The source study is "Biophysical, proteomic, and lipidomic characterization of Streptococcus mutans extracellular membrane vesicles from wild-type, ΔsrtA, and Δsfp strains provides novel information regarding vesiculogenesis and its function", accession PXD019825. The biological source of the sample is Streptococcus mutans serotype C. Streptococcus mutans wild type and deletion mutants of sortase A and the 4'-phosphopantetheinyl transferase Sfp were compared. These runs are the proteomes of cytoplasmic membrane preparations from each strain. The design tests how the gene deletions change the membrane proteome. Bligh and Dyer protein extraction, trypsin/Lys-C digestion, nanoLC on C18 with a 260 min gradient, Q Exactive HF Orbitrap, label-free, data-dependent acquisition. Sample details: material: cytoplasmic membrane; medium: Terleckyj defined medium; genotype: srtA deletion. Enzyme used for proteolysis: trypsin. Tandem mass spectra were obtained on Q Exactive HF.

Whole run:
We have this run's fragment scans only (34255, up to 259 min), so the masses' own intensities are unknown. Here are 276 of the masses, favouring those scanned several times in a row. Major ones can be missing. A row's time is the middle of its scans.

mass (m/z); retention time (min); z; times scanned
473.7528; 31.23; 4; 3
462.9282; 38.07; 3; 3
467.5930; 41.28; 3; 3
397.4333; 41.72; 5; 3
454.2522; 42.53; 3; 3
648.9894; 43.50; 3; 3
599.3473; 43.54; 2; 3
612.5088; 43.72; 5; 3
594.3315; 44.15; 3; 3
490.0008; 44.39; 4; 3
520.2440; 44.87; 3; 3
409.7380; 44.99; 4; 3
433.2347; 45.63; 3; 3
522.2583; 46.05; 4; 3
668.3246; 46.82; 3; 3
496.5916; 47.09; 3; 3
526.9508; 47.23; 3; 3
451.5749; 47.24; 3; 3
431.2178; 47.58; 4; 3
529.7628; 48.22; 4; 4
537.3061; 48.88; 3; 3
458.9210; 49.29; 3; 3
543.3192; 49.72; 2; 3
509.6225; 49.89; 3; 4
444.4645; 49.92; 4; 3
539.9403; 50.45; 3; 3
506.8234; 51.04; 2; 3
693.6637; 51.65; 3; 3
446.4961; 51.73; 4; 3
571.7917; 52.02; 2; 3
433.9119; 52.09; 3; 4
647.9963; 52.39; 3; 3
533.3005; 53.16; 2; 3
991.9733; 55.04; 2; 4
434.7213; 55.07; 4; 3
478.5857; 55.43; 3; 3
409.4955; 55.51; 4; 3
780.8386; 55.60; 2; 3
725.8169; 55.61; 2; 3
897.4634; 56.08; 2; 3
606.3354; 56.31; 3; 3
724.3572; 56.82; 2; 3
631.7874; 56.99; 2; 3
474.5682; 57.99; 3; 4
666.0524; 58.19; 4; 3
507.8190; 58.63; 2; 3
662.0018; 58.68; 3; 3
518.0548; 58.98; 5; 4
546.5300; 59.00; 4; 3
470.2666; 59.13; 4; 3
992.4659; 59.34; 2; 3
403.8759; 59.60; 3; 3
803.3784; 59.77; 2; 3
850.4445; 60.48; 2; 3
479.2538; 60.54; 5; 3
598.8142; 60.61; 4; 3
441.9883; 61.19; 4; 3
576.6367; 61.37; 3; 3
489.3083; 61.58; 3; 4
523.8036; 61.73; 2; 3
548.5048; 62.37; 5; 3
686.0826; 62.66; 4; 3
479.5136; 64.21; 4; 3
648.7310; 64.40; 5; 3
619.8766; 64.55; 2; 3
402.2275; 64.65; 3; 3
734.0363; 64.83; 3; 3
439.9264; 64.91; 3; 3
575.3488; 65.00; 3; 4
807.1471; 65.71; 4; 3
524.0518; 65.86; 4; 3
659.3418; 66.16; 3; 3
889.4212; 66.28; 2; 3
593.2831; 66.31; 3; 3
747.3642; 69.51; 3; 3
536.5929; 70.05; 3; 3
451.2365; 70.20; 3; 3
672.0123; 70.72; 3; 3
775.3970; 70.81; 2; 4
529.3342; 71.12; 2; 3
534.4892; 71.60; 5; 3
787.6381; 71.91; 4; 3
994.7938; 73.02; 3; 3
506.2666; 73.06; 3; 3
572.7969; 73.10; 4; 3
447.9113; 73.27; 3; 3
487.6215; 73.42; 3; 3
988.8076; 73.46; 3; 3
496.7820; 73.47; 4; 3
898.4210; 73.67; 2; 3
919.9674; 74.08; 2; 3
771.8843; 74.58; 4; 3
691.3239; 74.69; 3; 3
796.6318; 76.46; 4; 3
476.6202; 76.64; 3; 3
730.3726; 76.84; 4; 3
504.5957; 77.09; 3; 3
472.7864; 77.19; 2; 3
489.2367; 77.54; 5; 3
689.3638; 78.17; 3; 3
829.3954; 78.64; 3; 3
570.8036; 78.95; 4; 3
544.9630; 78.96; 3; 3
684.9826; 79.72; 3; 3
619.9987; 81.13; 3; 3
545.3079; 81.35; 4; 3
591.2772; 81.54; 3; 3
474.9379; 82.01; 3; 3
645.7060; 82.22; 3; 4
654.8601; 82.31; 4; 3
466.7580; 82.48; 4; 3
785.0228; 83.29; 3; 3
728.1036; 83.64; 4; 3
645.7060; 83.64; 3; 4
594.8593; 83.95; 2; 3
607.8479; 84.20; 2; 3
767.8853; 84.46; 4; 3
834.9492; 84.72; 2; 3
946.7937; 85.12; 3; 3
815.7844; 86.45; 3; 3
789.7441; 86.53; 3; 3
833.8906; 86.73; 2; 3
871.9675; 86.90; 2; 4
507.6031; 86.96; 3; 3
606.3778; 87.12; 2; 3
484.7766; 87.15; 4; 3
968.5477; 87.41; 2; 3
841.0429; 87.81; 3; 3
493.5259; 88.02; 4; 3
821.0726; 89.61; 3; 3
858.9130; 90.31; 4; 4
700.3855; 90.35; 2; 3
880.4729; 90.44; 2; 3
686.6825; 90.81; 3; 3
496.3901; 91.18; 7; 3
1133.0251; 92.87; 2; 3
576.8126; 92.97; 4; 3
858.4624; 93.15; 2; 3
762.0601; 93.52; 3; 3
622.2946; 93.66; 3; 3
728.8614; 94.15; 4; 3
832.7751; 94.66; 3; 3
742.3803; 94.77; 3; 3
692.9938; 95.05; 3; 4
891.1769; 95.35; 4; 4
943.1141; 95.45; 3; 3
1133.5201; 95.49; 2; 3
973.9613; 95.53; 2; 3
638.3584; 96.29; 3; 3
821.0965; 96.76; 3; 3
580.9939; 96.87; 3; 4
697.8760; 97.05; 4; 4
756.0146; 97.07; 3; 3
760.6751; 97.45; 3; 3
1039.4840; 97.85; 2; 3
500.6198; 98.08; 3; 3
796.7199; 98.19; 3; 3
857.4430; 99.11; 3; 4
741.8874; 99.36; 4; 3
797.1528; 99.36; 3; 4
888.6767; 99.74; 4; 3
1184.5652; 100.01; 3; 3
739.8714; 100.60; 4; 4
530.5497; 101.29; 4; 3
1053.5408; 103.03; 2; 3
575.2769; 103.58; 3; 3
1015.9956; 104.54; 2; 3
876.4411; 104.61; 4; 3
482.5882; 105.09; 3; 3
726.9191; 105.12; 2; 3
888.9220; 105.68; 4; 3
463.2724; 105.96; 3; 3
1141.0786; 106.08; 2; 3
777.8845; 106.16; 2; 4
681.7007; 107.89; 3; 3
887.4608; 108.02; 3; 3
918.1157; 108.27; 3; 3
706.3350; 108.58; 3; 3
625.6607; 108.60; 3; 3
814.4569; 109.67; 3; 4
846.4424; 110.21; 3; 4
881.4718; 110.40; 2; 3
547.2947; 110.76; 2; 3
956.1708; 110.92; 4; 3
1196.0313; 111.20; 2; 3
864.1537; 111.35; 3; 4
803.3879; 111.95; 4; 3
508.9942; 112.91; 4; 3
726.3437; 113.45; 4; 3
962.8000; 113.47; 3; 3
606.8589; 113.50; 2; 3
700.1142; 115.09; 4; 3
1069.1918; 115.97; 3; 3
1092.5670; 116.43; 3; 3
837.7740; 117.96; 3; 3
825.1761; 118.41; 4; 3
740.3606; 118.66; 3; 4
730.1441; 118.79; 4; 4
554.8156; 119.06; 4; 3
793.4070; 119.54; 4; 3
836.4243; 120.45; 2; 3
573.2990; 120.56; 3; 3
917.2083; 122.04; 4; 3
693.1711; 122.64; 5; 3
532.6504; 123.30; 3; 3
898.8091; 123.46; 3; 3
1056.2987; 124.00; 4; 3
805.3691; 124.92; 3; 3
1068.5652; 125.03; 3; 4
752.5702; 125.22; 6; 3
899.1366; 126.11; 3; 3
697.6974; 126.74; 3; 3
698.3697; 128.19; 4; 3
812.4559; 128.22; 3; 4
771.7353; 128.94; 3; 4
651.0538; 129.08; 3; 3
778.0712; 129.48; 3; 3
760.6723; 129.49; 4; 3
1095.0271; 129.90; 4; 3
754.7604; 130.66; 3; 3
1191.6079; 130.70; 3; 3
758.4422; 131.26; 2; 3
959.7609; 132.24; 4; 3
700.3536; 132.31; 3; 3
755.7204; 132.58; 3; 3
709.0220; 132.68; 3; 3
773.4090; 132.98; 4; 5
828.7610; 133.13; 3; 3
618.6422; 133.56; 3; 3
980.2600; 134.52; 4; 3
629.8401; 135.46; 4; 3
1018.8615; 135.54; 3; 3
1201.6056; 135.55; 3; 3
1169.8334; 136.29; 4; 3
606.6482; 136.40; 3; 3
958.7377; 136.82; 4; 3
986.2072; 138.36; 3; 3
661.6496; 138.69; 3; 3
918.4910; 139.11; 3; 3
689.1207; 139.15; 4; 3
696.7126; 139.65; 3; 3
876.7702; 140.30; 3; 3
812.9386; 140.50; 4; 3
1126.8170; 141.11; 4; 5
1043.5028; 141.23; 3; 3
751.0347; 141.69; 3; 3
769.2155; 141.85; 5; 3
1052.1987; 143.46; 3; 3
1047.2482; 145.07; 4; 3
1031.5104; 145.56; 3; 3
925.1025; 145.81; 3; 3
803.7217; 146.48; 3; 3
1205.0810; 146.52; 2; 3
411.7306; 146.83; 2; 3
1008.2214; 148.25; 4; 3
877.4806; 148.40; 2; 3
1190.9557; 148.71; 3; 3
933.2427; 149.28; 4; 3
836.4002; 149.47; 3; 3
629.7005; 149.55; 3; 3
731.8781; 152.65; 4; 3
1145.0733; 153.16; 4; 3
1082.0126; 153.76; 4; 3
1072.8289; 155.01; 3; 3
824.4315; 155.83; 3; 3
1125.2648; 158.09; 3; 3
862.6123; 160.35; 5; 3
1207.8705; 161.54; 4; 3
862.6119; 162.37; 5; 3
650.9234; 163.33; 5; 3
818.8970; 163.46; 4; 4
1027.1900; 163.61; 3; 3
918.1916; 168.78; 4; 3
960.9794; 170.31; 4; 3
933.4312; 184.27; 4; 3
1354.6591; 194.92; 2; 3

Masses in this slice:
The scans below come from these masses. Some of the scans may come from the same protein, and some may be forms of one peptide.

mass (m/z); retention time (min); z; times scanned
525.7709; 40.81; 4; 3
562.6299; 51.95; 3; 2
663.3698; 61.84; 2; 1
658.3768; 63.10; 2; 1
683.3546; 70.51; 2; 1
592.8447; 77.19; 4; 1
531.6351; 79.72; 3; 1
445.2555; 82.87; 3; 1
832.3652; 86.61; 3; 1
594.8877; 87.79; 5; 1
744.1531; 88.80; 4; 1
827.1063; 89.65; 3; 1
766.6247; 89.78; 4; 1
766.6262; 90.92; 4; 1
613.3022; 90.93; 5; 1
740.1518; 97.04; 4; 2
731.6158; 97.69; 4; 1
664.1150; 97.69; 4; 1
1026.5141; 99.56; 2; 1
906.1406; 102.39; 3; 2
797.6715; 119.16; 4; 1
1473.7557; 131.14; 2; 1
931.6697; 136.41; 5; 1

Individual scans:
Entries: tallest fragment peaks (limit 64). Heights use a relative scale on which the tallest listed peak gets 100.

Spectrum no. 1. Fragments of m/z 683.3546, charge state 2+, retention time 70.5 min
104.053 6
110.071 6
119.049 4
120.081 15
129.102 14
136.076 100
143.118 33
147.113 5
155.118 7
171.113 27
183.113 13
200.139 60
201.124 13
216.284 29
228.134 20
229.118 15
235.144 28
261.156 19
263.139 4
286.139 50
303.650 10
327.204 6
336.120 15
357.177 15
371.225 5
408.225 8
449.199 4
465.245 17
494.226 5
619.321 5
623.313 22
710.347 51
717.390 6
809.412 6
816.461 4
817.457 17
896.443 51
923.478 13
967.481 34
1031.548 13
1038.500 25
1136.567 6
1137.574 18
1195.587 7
Call: GIDLASVSGTGFGGK
Assignment confidence: 0.99
Protein: Dihydrolipoamide acetyltransferase component of pyruvate dehydrogenase complex (IGS65_008300, A0AAX1K1P2)
Identified fragments:
120.081 immonium F
129.102 y1-H2O
143.118 a2
147.113 y1
171.113 b2
201.124 int(ID-CO)
229.118 int(ID)
261.156 y3
286.139 b3
303.650 y7-NH3++
371.225 int(LASV)
408.225 y4
465.245 y5
623.313 y7
710.347 y8
809.412 y9
896.443 y10
967.481 y11
1195.587 y13

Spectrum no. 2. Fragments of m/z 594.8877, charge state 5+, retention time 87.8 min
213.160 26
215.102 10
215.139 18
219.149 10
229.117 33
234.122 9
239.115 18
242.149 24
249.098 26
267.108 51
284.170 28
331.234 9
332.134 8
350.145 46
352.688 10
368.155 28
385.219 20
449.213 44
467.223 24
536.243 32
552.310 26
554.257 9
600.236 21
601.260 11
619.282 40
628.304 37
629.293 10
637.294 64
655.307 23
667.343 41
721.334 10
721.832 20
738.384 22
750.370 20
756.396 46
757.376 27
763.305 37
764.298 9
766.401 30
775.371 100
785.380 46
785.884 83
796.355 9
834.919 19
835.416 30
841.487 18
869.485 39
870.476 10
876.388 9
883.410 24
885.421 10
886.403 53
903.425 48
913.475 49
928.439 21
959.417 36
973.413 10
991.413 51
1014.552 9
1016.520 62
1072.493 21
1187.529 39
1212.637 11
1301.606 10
Call: EHTVSTLDLYAEHFDPVLQFNETHK
Assignment confidence: 0.90
Protein: NAD(P)H-dependent oxidoreductase (IGS65_001545, A0AAX1K3W6)
Identified fragments:
213.160 int(VL)
215.139 int(TL)
229.117 int(LD)
239.115 a2
242.149 int(LQ)
249.098 b2-H2O
267.108 b2
284.170 y2
350.145 b3-H2O
368.155 b3
385.219 y3
449.213 b4-H2O
467.223 b4
536.243 b5-H2O
554.257 b5
619.282 b16+++
628.304 y5
637.294 b6-H2O
655.307 b6
750.370 b7-H2O
757.376 y6-H2O
775.371 y6
835.416 y21+++
883.410 b8
885.421 y7-H2O
886.403 y7-NH3
903.425 y7
928.439 b16++
1016.520 y8
1212.637 y10
Probably mixed in: VRVNADTIFVDYLTR, charge 3, m/z 594.66; its peaks: y4 552.310, y5 667.343, b7 756.396, b8 869.485, y7 913.475

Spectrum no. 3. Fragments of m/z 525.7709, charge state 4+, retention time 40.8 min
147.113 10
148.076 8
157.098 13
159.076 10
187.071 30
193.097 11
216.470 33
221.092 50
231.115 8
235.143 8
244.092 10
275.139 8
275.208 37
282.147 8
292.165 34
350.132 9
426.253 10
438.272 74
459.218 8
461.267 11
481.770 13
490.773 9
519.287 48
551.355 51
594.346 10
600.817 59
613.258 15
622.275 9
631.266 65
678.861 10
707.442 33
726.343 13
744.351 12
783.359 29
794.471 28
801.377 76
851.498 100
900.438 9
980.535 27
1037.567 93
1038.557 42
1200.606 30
Call: NKSEDGLGVYGEGSGVIYKK
Assignment confidence: 0.99
Protein: Serine protease HtrA (htrA, Q8DRQ6)
Identified fragments:
147.113 y1
157.098 int(GV)
159.076 int(GE-CO)
187.071 int(GE)
193.097 int(YG-CO)
221.092 int(YG)
244.092 int(GEG)
275.208 y2
292.165 int(YK)
350.132 int(YGE)
426.253 y8++
438.272 y3
459.218 b4
481.770 y9-H2O++
490.773 y9++
519.287 y10++
551.355 y4
600.817 y11++
613.258 b6-H2O
631.266 b6
678.861 y13++
707.442 y6
726.343 b7-H2O
744.351 b7
783.359 b8-H2O
794.471 y7
801.377 b8
851.498 y8
900.438 b9
980.535 y9
1037.567 y10
1200.606 y11

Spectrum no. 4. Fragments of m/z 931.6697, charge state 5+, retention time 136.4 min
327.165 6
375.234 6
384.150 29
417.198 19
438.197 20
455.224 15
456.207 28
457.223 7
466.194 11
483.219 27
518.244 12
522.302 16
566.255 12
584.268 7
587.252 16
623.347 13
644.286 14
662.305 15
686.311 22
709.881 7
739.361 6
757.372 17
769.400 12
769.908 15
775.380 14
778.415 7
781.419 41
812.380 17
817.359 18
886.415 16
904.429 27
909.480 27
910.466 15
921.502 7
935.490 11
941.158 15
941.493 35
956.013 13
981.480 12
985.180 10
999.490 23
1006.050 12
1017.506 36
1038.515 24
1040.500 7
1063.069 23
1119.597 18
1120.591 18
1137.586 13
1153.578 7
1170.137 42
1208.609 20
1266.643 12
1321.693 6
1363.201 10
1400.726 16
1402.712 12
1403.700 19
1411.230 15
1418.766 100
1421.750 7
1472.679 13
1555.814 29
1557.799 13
Call: no confident match

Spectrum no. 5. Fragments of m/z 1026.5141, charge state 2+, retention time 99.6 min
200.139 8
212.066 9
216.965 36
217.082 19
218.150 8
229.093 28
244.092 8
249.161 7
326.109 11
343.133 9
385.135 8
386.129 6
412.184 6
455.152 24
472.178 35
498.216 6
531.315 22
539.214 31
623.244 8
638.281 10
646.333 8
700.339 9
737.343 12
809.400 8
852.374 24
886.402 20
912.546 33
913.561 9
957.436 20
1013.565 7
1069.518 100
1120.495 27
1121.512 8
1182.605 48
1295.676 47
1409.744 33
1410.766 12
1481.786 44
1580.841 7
Call: NNNEVSVILPYYDVVDAK
Assignment confidence: 0.99
Protein: Glycogen synthase (glgA, Q8CWX0)
Identified fragments:
200.139 y2-H2O
212.066 b2-NH3
218.150 y2
229.093 b2
244.092 int(NE)
326.109 b3-NH3
343.133 b3
455.152 b4-NH3
472.178 b4
531.315 y5
539.214 int(PYYD)
638.281 int(PYYDV)
646.333 y6
809.400 y7
1069.518 y9
1182.605 y10
1295.676 y11
1481.786 y13
1580.841 y14

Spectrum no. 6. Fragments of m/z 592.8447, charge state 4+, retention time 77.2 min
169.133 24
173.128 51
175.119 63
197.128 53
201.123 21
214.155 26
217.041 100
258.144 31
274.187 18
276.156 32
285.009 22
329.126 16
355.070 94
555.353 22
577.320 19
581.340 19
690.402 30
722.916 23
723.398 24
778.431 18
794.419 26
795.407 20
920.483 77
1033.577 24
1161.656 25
Call: QILKPC(+57.02)AISPVKLTELTSIEK
Assignment confidence: 0.90
Protein: NAD(P)H-dependent oxidoreductase (IGS65_001545, A0AAX1K3W6)
Identified fragments:
169.133 int(PV-CO)
173.128 int(IS-CO)
197.128 int(PV)
201.123 int(IS)
214.155 a2
258.144 y2-H2O
276.156 y2
329.126 int(PC(+57.02)A)
577.320 y5
581.340 y10++
690.402 y6
722.916 y13++
794.419 b7-NH3
1033.577 y9

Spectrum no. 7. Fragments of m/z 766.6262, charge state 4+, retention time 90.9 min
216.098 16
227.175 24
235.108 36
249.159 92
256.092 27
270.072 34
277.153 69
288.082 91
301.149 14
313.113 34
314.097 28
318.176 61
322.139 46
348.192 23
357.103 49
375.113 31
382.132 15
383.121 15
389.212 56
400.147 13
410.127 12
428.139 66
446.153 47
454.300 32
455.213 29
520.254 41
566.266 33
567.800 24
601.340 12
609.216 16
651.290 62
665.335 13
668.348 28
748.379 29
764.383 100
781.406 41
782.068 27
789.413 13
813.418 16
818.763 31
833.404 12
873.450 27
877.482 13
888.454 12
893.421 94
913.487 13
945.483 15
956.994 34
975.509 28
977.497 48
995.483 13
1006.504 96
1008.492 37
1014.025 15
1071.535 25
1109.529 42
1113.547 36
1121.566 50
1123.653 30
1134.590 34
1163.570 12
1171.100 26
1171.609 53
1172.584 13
Call: DGDSAYLVTNNHVVKDAEKLEIMMANGK with an M+1 precursor
Assignment confidence: 0.80
Close rivals: DGDSAYLVTN(+0.98)NHVVKDAEKLEIMMANGK (confidence 0.05)
Protein: Serine protease HtrA (htrA, Q8DRQ6)
Identified fragments (best match):
216.098 int(TN)
235.108 int(AY)
249.159 int(YL-CO)
270.072 b3-H2O
277.153 int(YL)
288.082 b3
301.149 y3-NH3
318.176 y3
322.139 int(SAY)
348.192 int(AYL)
357.103 b4-H2O
375.113 b4
389.212 y4
428.139 b5-H2O
446.153 b5
520.254 y5
567.800 y10++
609.216 b6
651.290 y6
764.383 y7
789.413 y14++
818.763 y22+++
893.421 y8
956.994 y17++
1006.504 y9
1014.025 y18++
1121.566 y20++
1134.590 y10
1171.100 y21++
1171.609 y21++ 13C

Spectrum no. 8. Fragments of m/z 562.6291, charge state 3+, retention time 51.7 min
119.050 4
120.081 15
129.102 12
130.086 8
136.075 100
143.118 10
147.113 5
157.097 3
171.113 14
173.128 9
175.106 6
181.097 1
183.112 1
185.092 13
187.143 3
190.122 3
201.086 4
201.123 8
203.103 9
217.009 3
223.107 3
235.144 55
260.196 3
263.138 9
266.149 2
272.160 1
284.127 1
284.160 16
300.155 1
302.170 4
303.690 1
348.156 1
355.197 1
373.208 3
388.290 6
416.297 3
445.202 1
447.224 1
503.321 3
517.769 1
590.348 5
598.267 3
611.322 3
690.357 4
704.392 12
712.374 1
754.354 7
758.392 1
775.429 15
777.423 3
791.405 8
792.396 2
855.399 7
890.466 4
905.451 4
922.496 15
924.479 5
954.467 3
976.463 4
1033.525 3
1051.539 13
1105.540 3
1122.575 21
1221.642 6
Call: YVTTVAEFANSDKIK
Assignment confidence: 0.99
Protein: Serine protease HtrA (htrA, Q8DRQ6)
Identified fragments:
120.081 immonium F
129.102 y1-H2O
130.086 y1-NH3
136.075 immonium Y
143.118 int(VA-CO)
147.113 y1
171.113 int(VA)
173.128 int(VT-CO)
175.106 int(TT-CO)
183.112 int(VT-H2O)
185.092 int(TT-H2O)
201.086 int(AE)
201.123 int(VT)
203.103 int(TT)
235.144 a2
260.196 y2
263.138 b2
272.160 int(TVA)
284.160 int(VTT-H2O)
300.155 int(VAE)
302.170 int(VTT)
348.156 int(AEF)
373.208 int(TTVA)
388.290 y3
445.202 int(NSDK)
447.224 b4-H2O
503.321 y4
590.348 y5
611.322 y11++
704.392 y6
712.374 y13++
775.429 y7
922.496 y8
1033.525 y9-H2O
1051.539 y9
1105.540 y10-NH3
1122.575 y10
1221.642 y11

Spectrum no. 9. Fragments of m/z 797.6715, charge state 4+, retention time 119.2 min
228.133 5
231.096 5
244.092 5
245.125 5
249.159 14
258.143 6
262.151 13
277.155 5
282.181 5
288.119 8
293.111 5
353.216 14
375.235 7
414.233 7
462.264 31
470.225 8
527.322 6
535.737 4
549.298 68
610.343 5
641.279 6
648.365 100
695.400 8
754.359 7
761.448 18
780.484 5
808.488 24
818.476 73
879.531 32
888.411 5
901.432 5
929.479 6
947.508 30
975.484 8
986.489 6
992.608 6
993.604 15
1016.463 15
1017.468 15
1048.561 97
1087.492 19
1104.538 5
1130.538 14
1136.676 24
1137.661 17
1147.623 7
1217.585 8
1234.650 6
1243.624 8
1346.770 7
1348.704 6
Call: IKVGEPAIAIGSPLGSDYANSVTEGIVSSLSR
Assignment confidence: 0.90
Protein: Serine protease HtrA (htrA, Q8DRQ6)
Identified fragments:
231.096 int(TE)
245.125 y2-NH3
258.143 int(IGS)
262.151 y2
282.181 int(PAI)
288.119 int(TEG)
353.216 int(PAIA)
375.235 y3
414.233 int(KVGE)
462.264 y4
470.225 int(PLGSD)
527.322 b5
549.298 y5
648.365 y6
695.400 b7
761.448 y7
808.488 b8
818.476 y8
879.531 b9
947.508 y9
992.608 b10
1048.561 y10
1136.676 b12
1147.623 y11
1234.650 y12
1348.704 y13

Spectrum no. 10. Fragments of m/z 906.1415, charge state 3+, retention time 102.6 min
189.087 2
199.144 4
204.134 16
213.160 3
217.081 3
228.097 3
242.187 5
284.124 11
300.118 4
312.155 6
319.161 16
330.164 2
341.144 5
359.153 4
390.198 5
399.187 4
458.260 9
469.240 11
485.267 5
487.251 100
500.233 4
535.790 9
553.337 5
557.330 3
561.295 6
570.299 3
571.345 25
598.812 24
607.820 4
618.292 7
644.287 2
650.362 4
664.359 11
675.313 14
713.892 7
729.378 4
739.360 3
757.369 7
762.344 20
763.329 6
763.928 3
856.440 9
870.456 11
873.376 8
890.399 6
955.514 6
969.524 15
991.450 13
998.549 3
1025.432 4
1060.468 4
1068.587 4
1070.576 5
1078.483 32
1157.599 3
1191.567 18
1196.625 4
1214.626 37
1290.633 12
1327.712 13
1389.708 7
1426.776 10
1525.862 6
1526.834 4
Call: DTLKIPSDVTSGIVVLSTQSGMPADGK
Assignment confidence: 0.99
Protein: Serine protease HtrA (htrA, Q8DRQ6)
Identified fragments:
189.087 a2
199.144 int(VV)
204.134 y2
213.160 int(IV)
217.081 b2
242.187 int(LK)
284.124 int(PAD)
300.118 int(PSD)
312.155 b3-H2O
319.161 y3
330.164 b3
341.144 int(PADG)
390.198 y4
399.187 int(PSDV)
458.260 b4
469.240 y5-H2O
485.267 b9++
487.251 y5
500.233 int(PSDVT)
535.790 b10++
553.337 b5-H2O
570.299 b11-H2O++
571.345 b5
598.812 b12-H2O++
607.820 b12++
618.292 y6
664.359 b13++
675.313 y7
713.892 b14++
762.344 y8
870.456 b8
873.376 y9-NH3
890.399 y9
969.524 b9
991.450 y10
1060.468 y11-H2O
1070.576 b10
1078.483 y11
1157.599 b11
1191.567 y12
1196.625 b12-H2O
1214.626 b12
1290.633 y13
1327.712 b13
1389.708 y14
1426.776 b14

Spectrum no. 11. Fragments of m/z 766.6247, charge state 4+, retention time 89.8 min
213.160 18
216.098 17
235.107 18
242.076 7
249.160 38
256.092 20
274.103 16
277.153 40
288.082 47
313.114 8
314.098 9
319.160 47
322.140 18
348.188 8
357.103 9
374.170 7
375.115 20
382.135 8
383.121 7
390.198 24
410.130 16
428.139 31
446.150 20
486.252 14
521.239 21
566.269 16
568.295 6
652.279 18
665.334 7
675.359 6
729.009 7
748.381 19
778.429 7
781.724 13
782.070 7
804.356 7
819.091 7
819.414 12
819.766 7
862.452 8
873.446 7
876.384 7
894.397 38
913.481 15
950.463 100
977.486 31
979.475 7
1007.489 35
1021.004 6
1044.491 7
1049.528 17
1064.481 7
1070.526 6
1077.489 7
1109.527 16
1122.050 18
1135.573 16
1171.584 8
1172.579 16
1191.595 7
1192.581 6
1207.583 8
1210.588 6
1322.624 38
Call: DGDSAYLVTNNHVVKDAEKLEIMMAN(+0.98)GK
Assignment confidence: 0.85
Protein: Serine protease HtrA (htrA, Q8DRQ6)
Identified fragments:
256.092 int(DSA-H2O)
274.103 int(DSA)
288.082 b3
319.160 y3
322.140 int(SAY)
348.188 int(AYL)
357.103 b4-H2O
375.115 b4
390.198 y4
428.139 b5-H2O
446.150 b5
521.239 y5
568.295 y10++
652.279 y6
748.381 y20+++
819.091 y22+++
873.446 y23+++
876.384 y8-H2O
894.397 y8
1007.489 y9
1122.050 y20++
1135.573 y10
1171.584 y21++

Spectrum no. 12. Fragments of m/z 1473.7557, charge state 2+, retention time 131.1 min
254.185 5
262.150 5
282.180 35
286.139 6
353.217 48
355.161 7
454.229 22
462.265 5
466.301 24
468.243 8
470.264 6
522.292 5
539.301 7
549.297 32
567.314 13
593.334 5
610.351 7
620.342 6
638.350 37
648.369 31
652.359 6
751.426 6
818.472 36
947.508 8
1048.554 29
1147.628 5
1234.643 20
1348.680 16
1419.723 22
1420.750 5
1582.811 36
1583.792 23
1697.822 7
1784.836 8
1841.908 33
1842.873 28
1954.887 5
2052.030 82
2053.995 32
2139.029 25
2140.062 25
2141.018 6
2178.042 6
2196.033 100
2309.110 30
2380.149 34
Compared with scan 9, this peptide measures about 241.16 Da lighter. Shared peaks include that scan's y5, y6, y8, y9, y10, y11, y12 and y13. Shifted by that mass: that scan's b7 to 454.229 (b5 here), b8 to 567.314 (b6 here).
Call: VGEPAIAIGSPLGSDYANSVTEGIVSSLSR
Assignment confidence: 0.99
Protein: Serine protease HtrA (htrA, Q8DRQ6)
Identified fragments:
262.150 y2
282.180 int(PAI)
286.139 b3
353.217 int(PAIA)
355.161 int(GEPA)
454.229 b5
462.265 y4
466.301 int(PAIAI)
549.297 y5
567.314 b6
610.351 a7
620.342 b7-H2O
638.350 b7
648.369 y6
751.426 b8
818.472 y8
947.508 y9
1048.554 y10
1147.628 y11
1234.643 y12
1348.680 y13
1419.723 y14
1582.811 y15
1697.822 y16
1784.836 y17
1841.908 y18
2052.030 y20
2139.029 y21
2178.042 y22-H2O

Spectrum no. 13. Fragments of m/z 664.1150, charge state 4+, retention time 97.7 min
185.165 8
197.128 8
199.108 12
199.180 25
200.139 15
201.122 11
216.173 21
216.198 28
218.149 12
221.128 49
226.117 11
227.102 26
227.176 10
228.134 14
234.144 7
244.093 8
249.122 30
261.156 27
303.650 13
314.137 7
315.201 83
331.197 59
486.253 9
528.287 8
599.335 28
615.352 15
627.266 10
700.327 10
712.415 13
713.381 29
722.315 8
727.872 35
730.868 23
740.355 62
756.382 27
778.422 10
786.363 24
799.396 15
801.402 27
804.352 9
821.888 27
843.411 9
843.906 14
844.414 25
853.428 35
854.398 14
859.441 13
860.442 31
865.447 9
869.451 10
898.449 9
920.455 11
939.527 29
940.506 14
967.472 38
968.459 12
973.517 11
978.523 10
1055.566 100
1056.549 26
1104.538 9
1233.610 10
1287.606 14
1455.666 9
Call: IIKEDILNLFEAAQPVKDVSDPAK
Assignment confidence: 0.90
Protein: Dihydrolipoamide acetyltransferase component of pyruvate dehydrogenase complex (IGS65_008300, A0AAX1K1P2)
Identified fragments:
199.180 a2
200.139 y2-H2O
201.122 y2-NH3
218.149 y2
227.176 b2
234.144 b4-NH3++
315.201 y3
486.253 int(IKED)
528.287 y10++
599.335 b5
712.415 b6
727.872 y14++
801.402 y15++
859.441 y8
939.527 b8
940.506 y9-H2O
1055.566 y10

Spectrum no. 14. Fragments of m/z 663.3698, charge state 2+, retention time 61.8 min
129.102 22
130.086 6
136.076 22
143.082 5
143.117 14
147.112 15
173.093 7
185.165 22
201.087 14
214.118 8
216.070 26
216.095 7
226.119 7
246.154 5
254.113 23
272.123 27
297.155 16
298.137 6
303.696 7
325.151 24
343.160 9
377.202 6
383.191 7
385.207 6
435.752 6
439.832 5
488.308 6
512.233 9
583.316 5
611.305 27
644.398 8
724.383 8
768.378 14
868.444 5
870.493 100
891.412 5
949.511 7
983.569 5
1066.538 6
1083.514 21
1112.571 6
Call: EAAALPEGVEVIK
Assignment confidence: 0.99
Protein: Dihydrolipoamide acetyltransferase component of pyruvate dehydrogenase complex (IGS65_008300, A0AAX1K1P2)
Identified fragments:
129.102 y1-H2O
130.086 y1-NH3
143.082 int(AA)
147.112 y1
173.093 a2
201.087 b2
214.118 int(AAA)
254.113 b3-H2O
272.123 b3
325.151 b4-H2O
343.160 b4
383.191 int(PEGV)
385.207 int(GVEV)
435.752 y8++
488.308 y4
512.233 int(PEGVE)
611.305 int(PEGVEV)
644.398 y6
870.493 y8
983.569 y9
1066.538 b11

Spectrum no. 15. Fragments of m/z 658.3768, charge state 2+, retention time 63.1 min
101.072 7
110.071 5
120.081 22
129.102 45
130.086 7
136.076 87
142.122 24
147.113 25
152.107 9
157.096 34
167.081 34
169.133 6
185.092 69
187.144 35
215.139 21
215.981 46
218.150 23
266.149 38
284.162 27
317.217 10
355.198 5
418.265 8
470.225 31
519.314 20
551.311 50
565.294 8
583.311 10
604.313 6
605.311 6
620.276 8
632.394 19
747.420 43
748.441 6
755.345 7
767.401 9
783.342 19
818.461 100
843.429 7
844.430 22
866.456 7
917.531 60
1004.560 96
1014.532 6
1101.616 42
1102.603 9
Call: LTPSVADITTVAK
Assignment confidence: 0.99
Protein: Dihydroorotate dehydrogenase (pyrD, A0AAX1K3T9)
Identified fragments:
129.102 y1-H2O
130.086 y1-NH3
147.113 y1
157.096 int(PS-CO)
167.081 int(PS-H2O)
185.092 int(PS)
187.144 a2
215.139 b2
218.150 y2
266.149 int(PSV-H2O)
284.162 int(PSV)
317.217 y3
355.198 int(PSVA)
418.265 y4
470.225 int(PSVAD)
519.314 y5
551.311 y11++
583.311 int(PSVADI)
632.394 y6
747.420 y7
818.461 y8
917.531 y9
1004.560 y10
1101.616 y11

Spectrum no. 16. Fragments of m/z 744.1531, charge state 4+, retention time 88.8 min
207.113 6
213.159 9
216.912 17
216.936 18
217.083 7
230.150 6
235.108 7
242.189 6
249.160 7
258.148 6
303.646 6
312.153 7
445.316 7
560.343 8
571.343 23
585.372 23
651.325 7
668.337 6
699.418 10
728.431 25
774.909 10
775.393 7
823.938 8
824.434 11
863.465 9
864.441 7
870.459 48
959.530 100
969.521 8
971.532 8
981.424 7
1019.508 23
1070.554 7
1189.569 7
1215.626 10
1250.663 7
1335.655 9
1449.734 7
Relative to scan 10, this peptide measures about 257.18 Da heavier. Shared peaks include that scan's b2, b5, b8, b9 and b10. Shifted by that mass: that scan's y8 to 1019.508 (y10 here), y11 to 1335.655 (y13 here).
Call: DTLKIPSDVTSGIVVLSTQSGM(+15.99)PADGKLK
Assignment confidence: 0.90
Protein: Serine protease HtrA (htrA, Q8DRQ6)
Identified fragments:
217.083 b2
312.153 b3-H2O
445.316 y4
560.343 y5
571.343 b5
668.337 y13++
728.431 y7
823.938 y16++
824.434 y16++ 13C
870.459 b8
969.521 b9
1019.508 y10
1070.554 b10
1335.655 y13

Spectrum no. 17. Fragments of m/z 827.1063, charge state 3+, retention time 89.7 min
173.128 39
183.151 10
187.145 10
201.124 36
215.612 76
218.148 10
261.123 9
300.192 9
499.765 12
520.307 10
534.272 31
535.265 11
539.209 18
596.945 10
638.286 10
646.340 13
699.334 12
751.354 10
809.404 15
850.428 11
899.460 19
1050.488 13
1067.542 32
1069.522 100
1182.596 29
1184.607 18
Relative to scan 5, the neutral mass is about 427.28 Da heavier. The peaks in common include scan 5's y2, y6, y7, y9 and y10. Moved by the same mass: scan 5's b4 to 899.460 (b8 here).
Call: SLVKNNNEVSVILPYYDVVDAK
Assignment confidence: 0.90
Protein: Glycogen synthase (glgA, Q8CWX0)
Identified fragments:
173.128 a2
201.124 b2
218.148 y2
261.123 int(PY)
300.192 b3
499.765 b9++
534.272 b10-H2O++
535.265 y9++
638.286 int(PYYDV)
646.340 y6
809.404 y7
899.460 b8
1067.542 b10-H2O
1069.522 y9
1182.596 y10
1184.607 b11

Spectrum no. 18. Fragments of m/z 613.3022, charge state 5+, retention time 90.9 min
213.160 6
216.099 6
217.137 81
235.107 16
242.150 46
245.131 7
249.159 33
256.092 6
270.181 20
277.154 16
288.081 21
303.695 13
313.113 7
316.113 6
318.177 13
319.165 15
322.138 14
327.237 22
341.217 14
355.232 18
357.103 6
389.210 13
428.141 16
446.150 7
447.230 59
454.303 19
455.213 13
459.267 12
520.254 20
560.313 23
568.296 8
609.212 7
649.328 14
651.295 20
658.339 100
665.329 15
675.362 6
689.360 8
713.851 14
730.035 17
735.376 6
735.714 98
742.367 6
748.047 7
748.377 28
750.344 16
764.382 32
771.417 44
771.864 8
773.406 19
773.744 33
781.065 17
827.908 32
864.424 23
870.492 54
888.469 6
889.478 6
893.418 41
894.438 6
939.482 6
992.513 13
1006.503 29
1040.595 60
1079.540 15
Compared with scan 11, the neutral mass is about 1.00 Da lighter. Recurring here: scan 11's b3 and b5. Moved by the same mass: scan 11's y4 to 389.210, y5 to 520.254, y6 to 651.295, y8 to 893.418, y9 to 1006.503.
Call: DGDSAYLVTNNHVVKDAEKLEIMMANGK
Assignment confidence: 0.90
Protein: Serine protease HtrA (htrA, Q8DRQ6)
Identified fragments:
288.081 b3
318.177 y3
357.103 b4-H2O
389.210 y4
428.141 b5-H2O
446.150 b5
520.254 y5
609.212 b6
651.295 y6
748.047 y20+++
764.382 y7
781.065 y21+++
888.469 y16++
893.418 y8
1006.503 y9

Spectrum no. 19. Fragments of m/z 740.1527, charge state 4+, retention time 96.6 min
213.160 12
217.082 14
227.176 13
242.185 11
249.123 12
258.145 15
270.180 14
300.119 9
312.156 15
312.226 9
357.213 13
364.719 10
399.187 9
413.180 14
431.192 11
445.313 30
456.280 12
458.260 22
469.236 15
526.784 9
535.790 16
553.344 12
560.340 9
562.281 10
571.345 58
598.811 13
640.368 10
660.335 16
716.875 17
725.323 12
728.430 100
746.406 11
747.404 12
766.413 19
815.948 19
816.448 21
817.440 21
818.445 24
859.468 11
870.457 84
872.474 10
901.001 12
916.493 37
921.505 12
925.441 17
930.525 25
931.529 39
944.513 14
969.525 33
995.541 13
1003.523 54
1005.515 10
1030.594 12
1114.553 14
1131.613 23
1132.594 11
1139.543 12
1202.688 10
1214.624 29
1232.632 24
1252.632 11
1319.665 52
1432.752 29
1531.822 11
Relative to scan 16, the neutral mass is about 16.00 Da lighter. The peaks in common include that scan's b2, b5, b8, b9, y4, y5 and y7. Shifted by that mass, divided by the ion's charge: scan 16's y10 to 1003.523, y13 to 1319.665, y13++ to 660.335, y16++ to 815.948.
Call: DTLKIPSDVTSGIVVLSTQSGMPADGKLK
Assignment confidence: 0.99
Protein: Serine protease HtrA (htrA, Q8DRQ6)
Identified fragments:
213.160 int(IV)
217.082 b2
242.185 y2-H2O
258.145 int(SGI)
270.180 int(GIV)
300.119 int(PSD)
312.156 b3-H2O
312.226 int(IVV)
357.213 int(SGIV)
364.719 y7++
399.187 int(PSDV)
445.313 y4
458.260 b4
526.784 b10-H2O++
535.790 b10++
560.340 y5
571.345 b5
598.811 b12-H2O++
660.335 y13++
716.875 y14++
728.430 y7
766.413 y15++
815.948 y16++
816.448 y16++ 13C
859.468 y8
870.457 b8
901.001 y18++
916.493 y9
944.513 y19++
969.525 b9
1003.523 y10
1114.553 y11-NH3
1214.624 b12
1232.632 y12
1319.665 y13
1432.752 y14
1531.822 y15

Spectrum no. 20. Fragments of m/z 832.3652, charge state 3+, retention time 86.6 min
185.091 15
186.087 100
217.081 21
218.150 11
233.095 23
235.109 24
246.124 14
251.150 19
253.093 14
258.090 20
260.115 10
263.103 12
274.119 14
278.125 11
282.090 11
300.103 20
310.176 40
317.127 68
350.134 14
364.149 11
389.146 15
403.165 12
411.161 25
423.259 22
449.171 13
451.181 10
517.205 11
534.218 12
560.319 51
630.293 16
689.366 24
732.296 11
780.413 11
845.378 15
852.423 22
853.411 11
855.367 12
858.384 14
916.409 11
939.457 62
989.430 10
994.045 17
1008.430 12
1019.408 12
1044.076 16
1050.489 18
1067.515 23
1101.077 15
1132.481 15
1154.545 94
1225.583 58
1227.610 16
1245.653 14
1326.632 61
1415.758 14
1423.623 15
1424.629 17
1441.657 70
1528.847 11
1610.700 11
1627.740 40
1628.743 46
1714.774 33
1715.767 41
Call: NAMTTDFSWDTASQSYEHLYK
Assignment confidence: 0.99
Protein: Glycogen synthase (glgA, Q8CWX0)
Identified fragments:
186.087 b2
217.081 int(TD)
233.095 int(MT)
235.109 int(FS)
246.124 int(SW-CO)
251.150 int(HL)
263.103 int(DF)
274.119 int(SW)
300.103 b3-NH3
310.176 y2
317.127 b3
350.134 int(DFS)
364.149 int(TDF)
389.146 int(SWD)
423.259 y3
449.171 int(MTTD)
451.181 int(TDFS)
517.205 int(SYEH)
560.319 y4
689.366 y5
852.423 y6
939.457 y7
1050.489 y8-NH3
1067.515 y8
1154.545 y9
1225.583 y10
1326.632 y11
1424.629 y12-NH3
1441.657 y12
1610.700 y13-NH3
1627.740 y13
1628.743 y13 13C
1714.774 y14
1715.767 y14 13C

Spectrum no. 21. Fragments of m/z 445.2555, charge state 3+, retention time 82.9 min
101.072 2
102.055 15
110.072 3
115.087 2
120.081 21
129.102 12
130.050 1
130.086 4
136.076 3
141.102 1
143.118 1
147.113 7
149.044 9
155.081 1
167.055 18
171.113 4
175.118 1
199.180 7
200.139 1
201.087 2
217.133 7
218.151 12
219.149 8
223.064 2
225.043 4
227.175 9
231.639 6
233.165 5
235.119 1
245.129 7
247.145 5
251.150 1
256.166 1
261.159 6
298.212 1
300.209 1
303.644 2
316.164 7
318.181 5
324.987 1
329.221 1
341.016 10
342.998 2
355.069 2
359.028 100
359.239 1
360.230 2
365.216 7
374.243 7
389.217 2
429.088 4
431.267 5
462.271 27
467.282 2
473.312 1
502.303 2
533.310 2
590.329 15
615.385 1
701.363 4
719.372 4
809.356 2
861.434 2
Call: ILFVAAEGAPFAK
Assignment confidence: 0.99
Protein: Glycogen synthase (glgA, Q8CWX0)
Identified fragments:
102.055 immonium E
120.081 immonium F
129.102 y1-H2O
130.086 y1-NH3
147.113 y1
199.180 a2
200.139 y2-H2O
218.151 y2
227.175 b2
231.639 y4++
316.164 int(APF)
318.181 int(FVA)
360.230 int(LFV)
365.216 y3
374.243 b3
389.217 int(FVAA)
431.267 int(LFVA)
462.271 y4
473.312 b4
533.310 y5
590.329 y6
615.385 b6
701.363 y7-H2O
719.372 y7

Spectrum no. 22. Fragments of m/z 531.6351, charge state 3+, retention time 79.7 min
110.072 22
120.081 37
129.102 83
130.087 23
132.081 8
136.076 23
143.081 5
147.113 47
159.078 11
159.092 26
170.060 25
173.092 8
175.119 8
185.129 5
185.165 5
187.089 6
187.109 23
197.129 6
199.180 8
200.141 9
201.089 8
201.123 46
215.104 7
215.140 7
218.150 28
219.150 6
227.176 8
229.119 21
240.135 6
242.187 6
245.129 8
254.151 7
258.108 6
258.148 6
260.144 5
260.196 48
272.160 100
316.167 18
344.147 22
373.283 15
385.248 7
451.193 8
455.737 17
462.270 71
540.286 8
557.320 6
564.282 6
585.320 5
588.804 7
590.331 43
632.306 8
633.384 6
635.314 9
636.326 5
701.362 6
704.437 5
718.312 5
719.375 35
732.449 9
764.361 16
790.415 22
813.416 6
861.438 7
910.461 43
Against scan 21, the neutral mass is about 259.14 Da heavier. The peaks in common include scan 21's y1, y2, y4, y6 and y7. Shifted by that mass: that scan's b3 to 633.384 (b5 here), b4 to 732.449 (b6 here).
Call: MKILFVAAEGAPFAK
Assignment confidence: 0.99
Protein: Glycogen synthase (glgA, Q8CWX0)
Identified fragments:
120.081 immonium F
129.102 y1-H2O
130.087 y1-NH3
147.113 y1
200.141 y2-H2O
201.123 y2-NH3
218.150 y2
258.108 int(AEG)
260.144 b2
316.167 int(APF)
462.270 y4
557.320 b11-H2O++
590.331 y6
633.384 b5
701.362 y7-H2O
719.375 y7
732.449 b6
790.415 y8
861.438 y9

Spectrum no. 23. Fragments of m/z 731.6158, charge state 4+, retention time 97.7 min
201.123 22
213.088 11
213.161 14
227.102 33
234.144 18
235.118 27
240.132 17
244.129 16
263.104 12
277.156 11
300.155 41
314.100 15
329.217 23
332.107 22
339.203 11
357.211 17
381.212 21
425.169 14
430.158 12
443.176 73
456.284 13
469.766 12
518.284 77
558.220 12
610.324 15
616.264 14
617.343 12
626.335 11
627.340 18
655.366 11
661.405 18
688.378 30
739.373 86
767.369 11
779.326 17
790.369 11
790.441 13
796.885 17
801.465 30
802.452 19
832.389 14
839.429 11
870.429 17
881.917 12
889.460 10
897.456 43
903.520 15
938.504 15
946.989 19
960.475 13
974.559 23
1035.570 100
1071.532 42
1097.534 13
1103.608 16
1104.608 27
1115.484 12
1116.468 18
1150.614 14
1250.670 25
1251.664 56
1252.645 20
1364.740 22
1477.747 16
Call: LSGVVNGIDTDLFDPETDPHLAVHFSK
Assignment confidence: 0.99
Protein: Glycogen synthase (glgA, Q8CWX0)
Identified fragments:
201.123 b2
213.088 int(DP)
227.102 int(PE)
234.144 y2
235.118 int(PH)
240.132 b3-H2O
244.129 int(SGV)
263.104 int(FD)
314.100 int(DTD-H2O)
329.217 a4
332.107 int(DTD)
339.203 b4-H2O
357.211 b4
381.212 y3
443.176 int(DPET)
456.284 b5
469.766 y8++
518.284 y9++
610.324 b7-NH3
617.343 y5
626.335 y11++
627.340 b7
655.366 int(PHLAVH)
688.378 y6
739.373 y13++
796.885 y14++
801.465 y7
870.429 y15++
897.456 b25+++
938.504 y8
1035.570 y9
1071.532 b11
1150.614 y10
1251.664 y11
1477.747 y13
Probably mixed in: GELVDNEALFEALETGTVKR, charge 3, m/z 731.04; its peaks: b3 300.155, y7 790.441, y8 903.520, y9 974.559, y10 1103.608, y11 1250.670

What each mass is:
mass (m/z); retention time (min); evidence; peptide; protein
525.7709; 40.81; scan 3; NKSEDGLGVYGEGSGVIYKK; htrA
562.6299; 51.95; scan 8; YVTTVAEFANSDKIK; htrA
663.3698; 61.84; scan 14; EAAALPEGVEVIK; Dihydrolipoamide acetyltransferase component of pyruvate dehydrogenase complex (A0AAX1K1P2)
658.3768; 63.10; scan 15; LTPSVADITTVAK; pyrD
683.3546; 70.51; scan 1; GIDLASVSGTGFGGK; Dihydrolipoamide acetyltransferase component of pyruvate dehydrogenase complex (A0AAX1K1P2)
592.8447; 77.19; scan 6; QILKPC(+57.02)AISPVKLTELTSIEK; NAD(P)H-dependent oxidoreductase (A0AAX1K3W6)
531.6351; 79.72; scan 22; MKILFVAAEGAPFAK; glgA
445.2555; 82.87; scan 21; ILFVAAEGAPFAK; glgA
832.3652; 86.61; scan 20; NAMTTDFSWDTASQSYEHLYK; glgA
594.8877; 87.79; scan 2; EHTVSTLDLYAEHFDPVLQFNETHK; NAD(P)H-dependent oxidoreductase (A0AAX1K3W6)
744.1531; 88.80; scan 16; DTLKIPSDVTSGIVVLSTQSGM(+15.99)PADGKLK; htrA
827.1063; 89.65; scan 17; SLVKNNNEVSVILPYYDVVDAK; glgA
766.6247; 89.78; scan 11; DGDSAYLVTNNHVVKDAEKLEIMMAN(+0.98)GK; htrA
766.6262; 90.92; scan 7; DGDSAYLVTNNHVVKDAEKLEIMMANGK with an M+1 precursor (uncertain); htrA
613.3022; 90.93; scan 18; DGDSAYLVTNNHVVKDAEKLEIMMANGK; htrA
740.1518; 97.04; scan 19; DTLKIPSDVTSGIVVLSTQSGMPADGKLK; htrA
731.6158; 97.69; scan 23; LSGVVNGIDTDLFDPETDPHLAVHFSK; glgA
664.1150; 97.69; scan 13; IIKEDILNLFEAAQPVKDVSDPAK; Dihydrolipoamide acetyltransferase component of pyruvate dehydrogenase complex (A0AAX1K1P2)
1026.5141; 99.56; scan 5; NNNEVSVILPYYDVVDAK; glgA
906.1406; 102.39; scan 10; DTLKIPSDVTSGIVVLSTQSGMPADGK; htrA
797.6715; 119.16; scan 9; IKVGEPAIAIGSPLGSDYANSVTEGIVSSLSR; htrA
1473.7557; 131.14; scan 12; VGEPAIAIGSPLGSDYANSVTEGIVSSLSR; htrA
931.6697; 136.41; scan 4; not assigned; -

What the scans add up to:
- Scans 1, 13 and 14: 3 peptides of Dihydrolipoamide acetyltransferase component of pyruvate dehydrogenase complex (IGS65_008300, A0AAX1K1P2). These scans cover residues 177-228 of its 455 residues.
- Scans 2 and 6: 2 peptides of NAD(P)H-dependent oxidoreductase (IGS65_001545, A0AAX1K3W6). These scans cover residues 30-54 and 148-168 of its 188 residues.
- Scans 3, 7, 8, 9, 10, 11, 12, 16, 18 and 19: 7 peptides of Serine protease HtrA (htrA, Q8DRQ6). These scans cover residues 96-143, 167-211 and 316-344 of its 402 residues.
- Scans 5, 17, 20, 21, 22 and 23: 6 peptides of Glycogen synthase (glgA, Q8CWX0). These scans cover residues 1-15, 29-50, 242-268 and 453-473 of its 476 residues.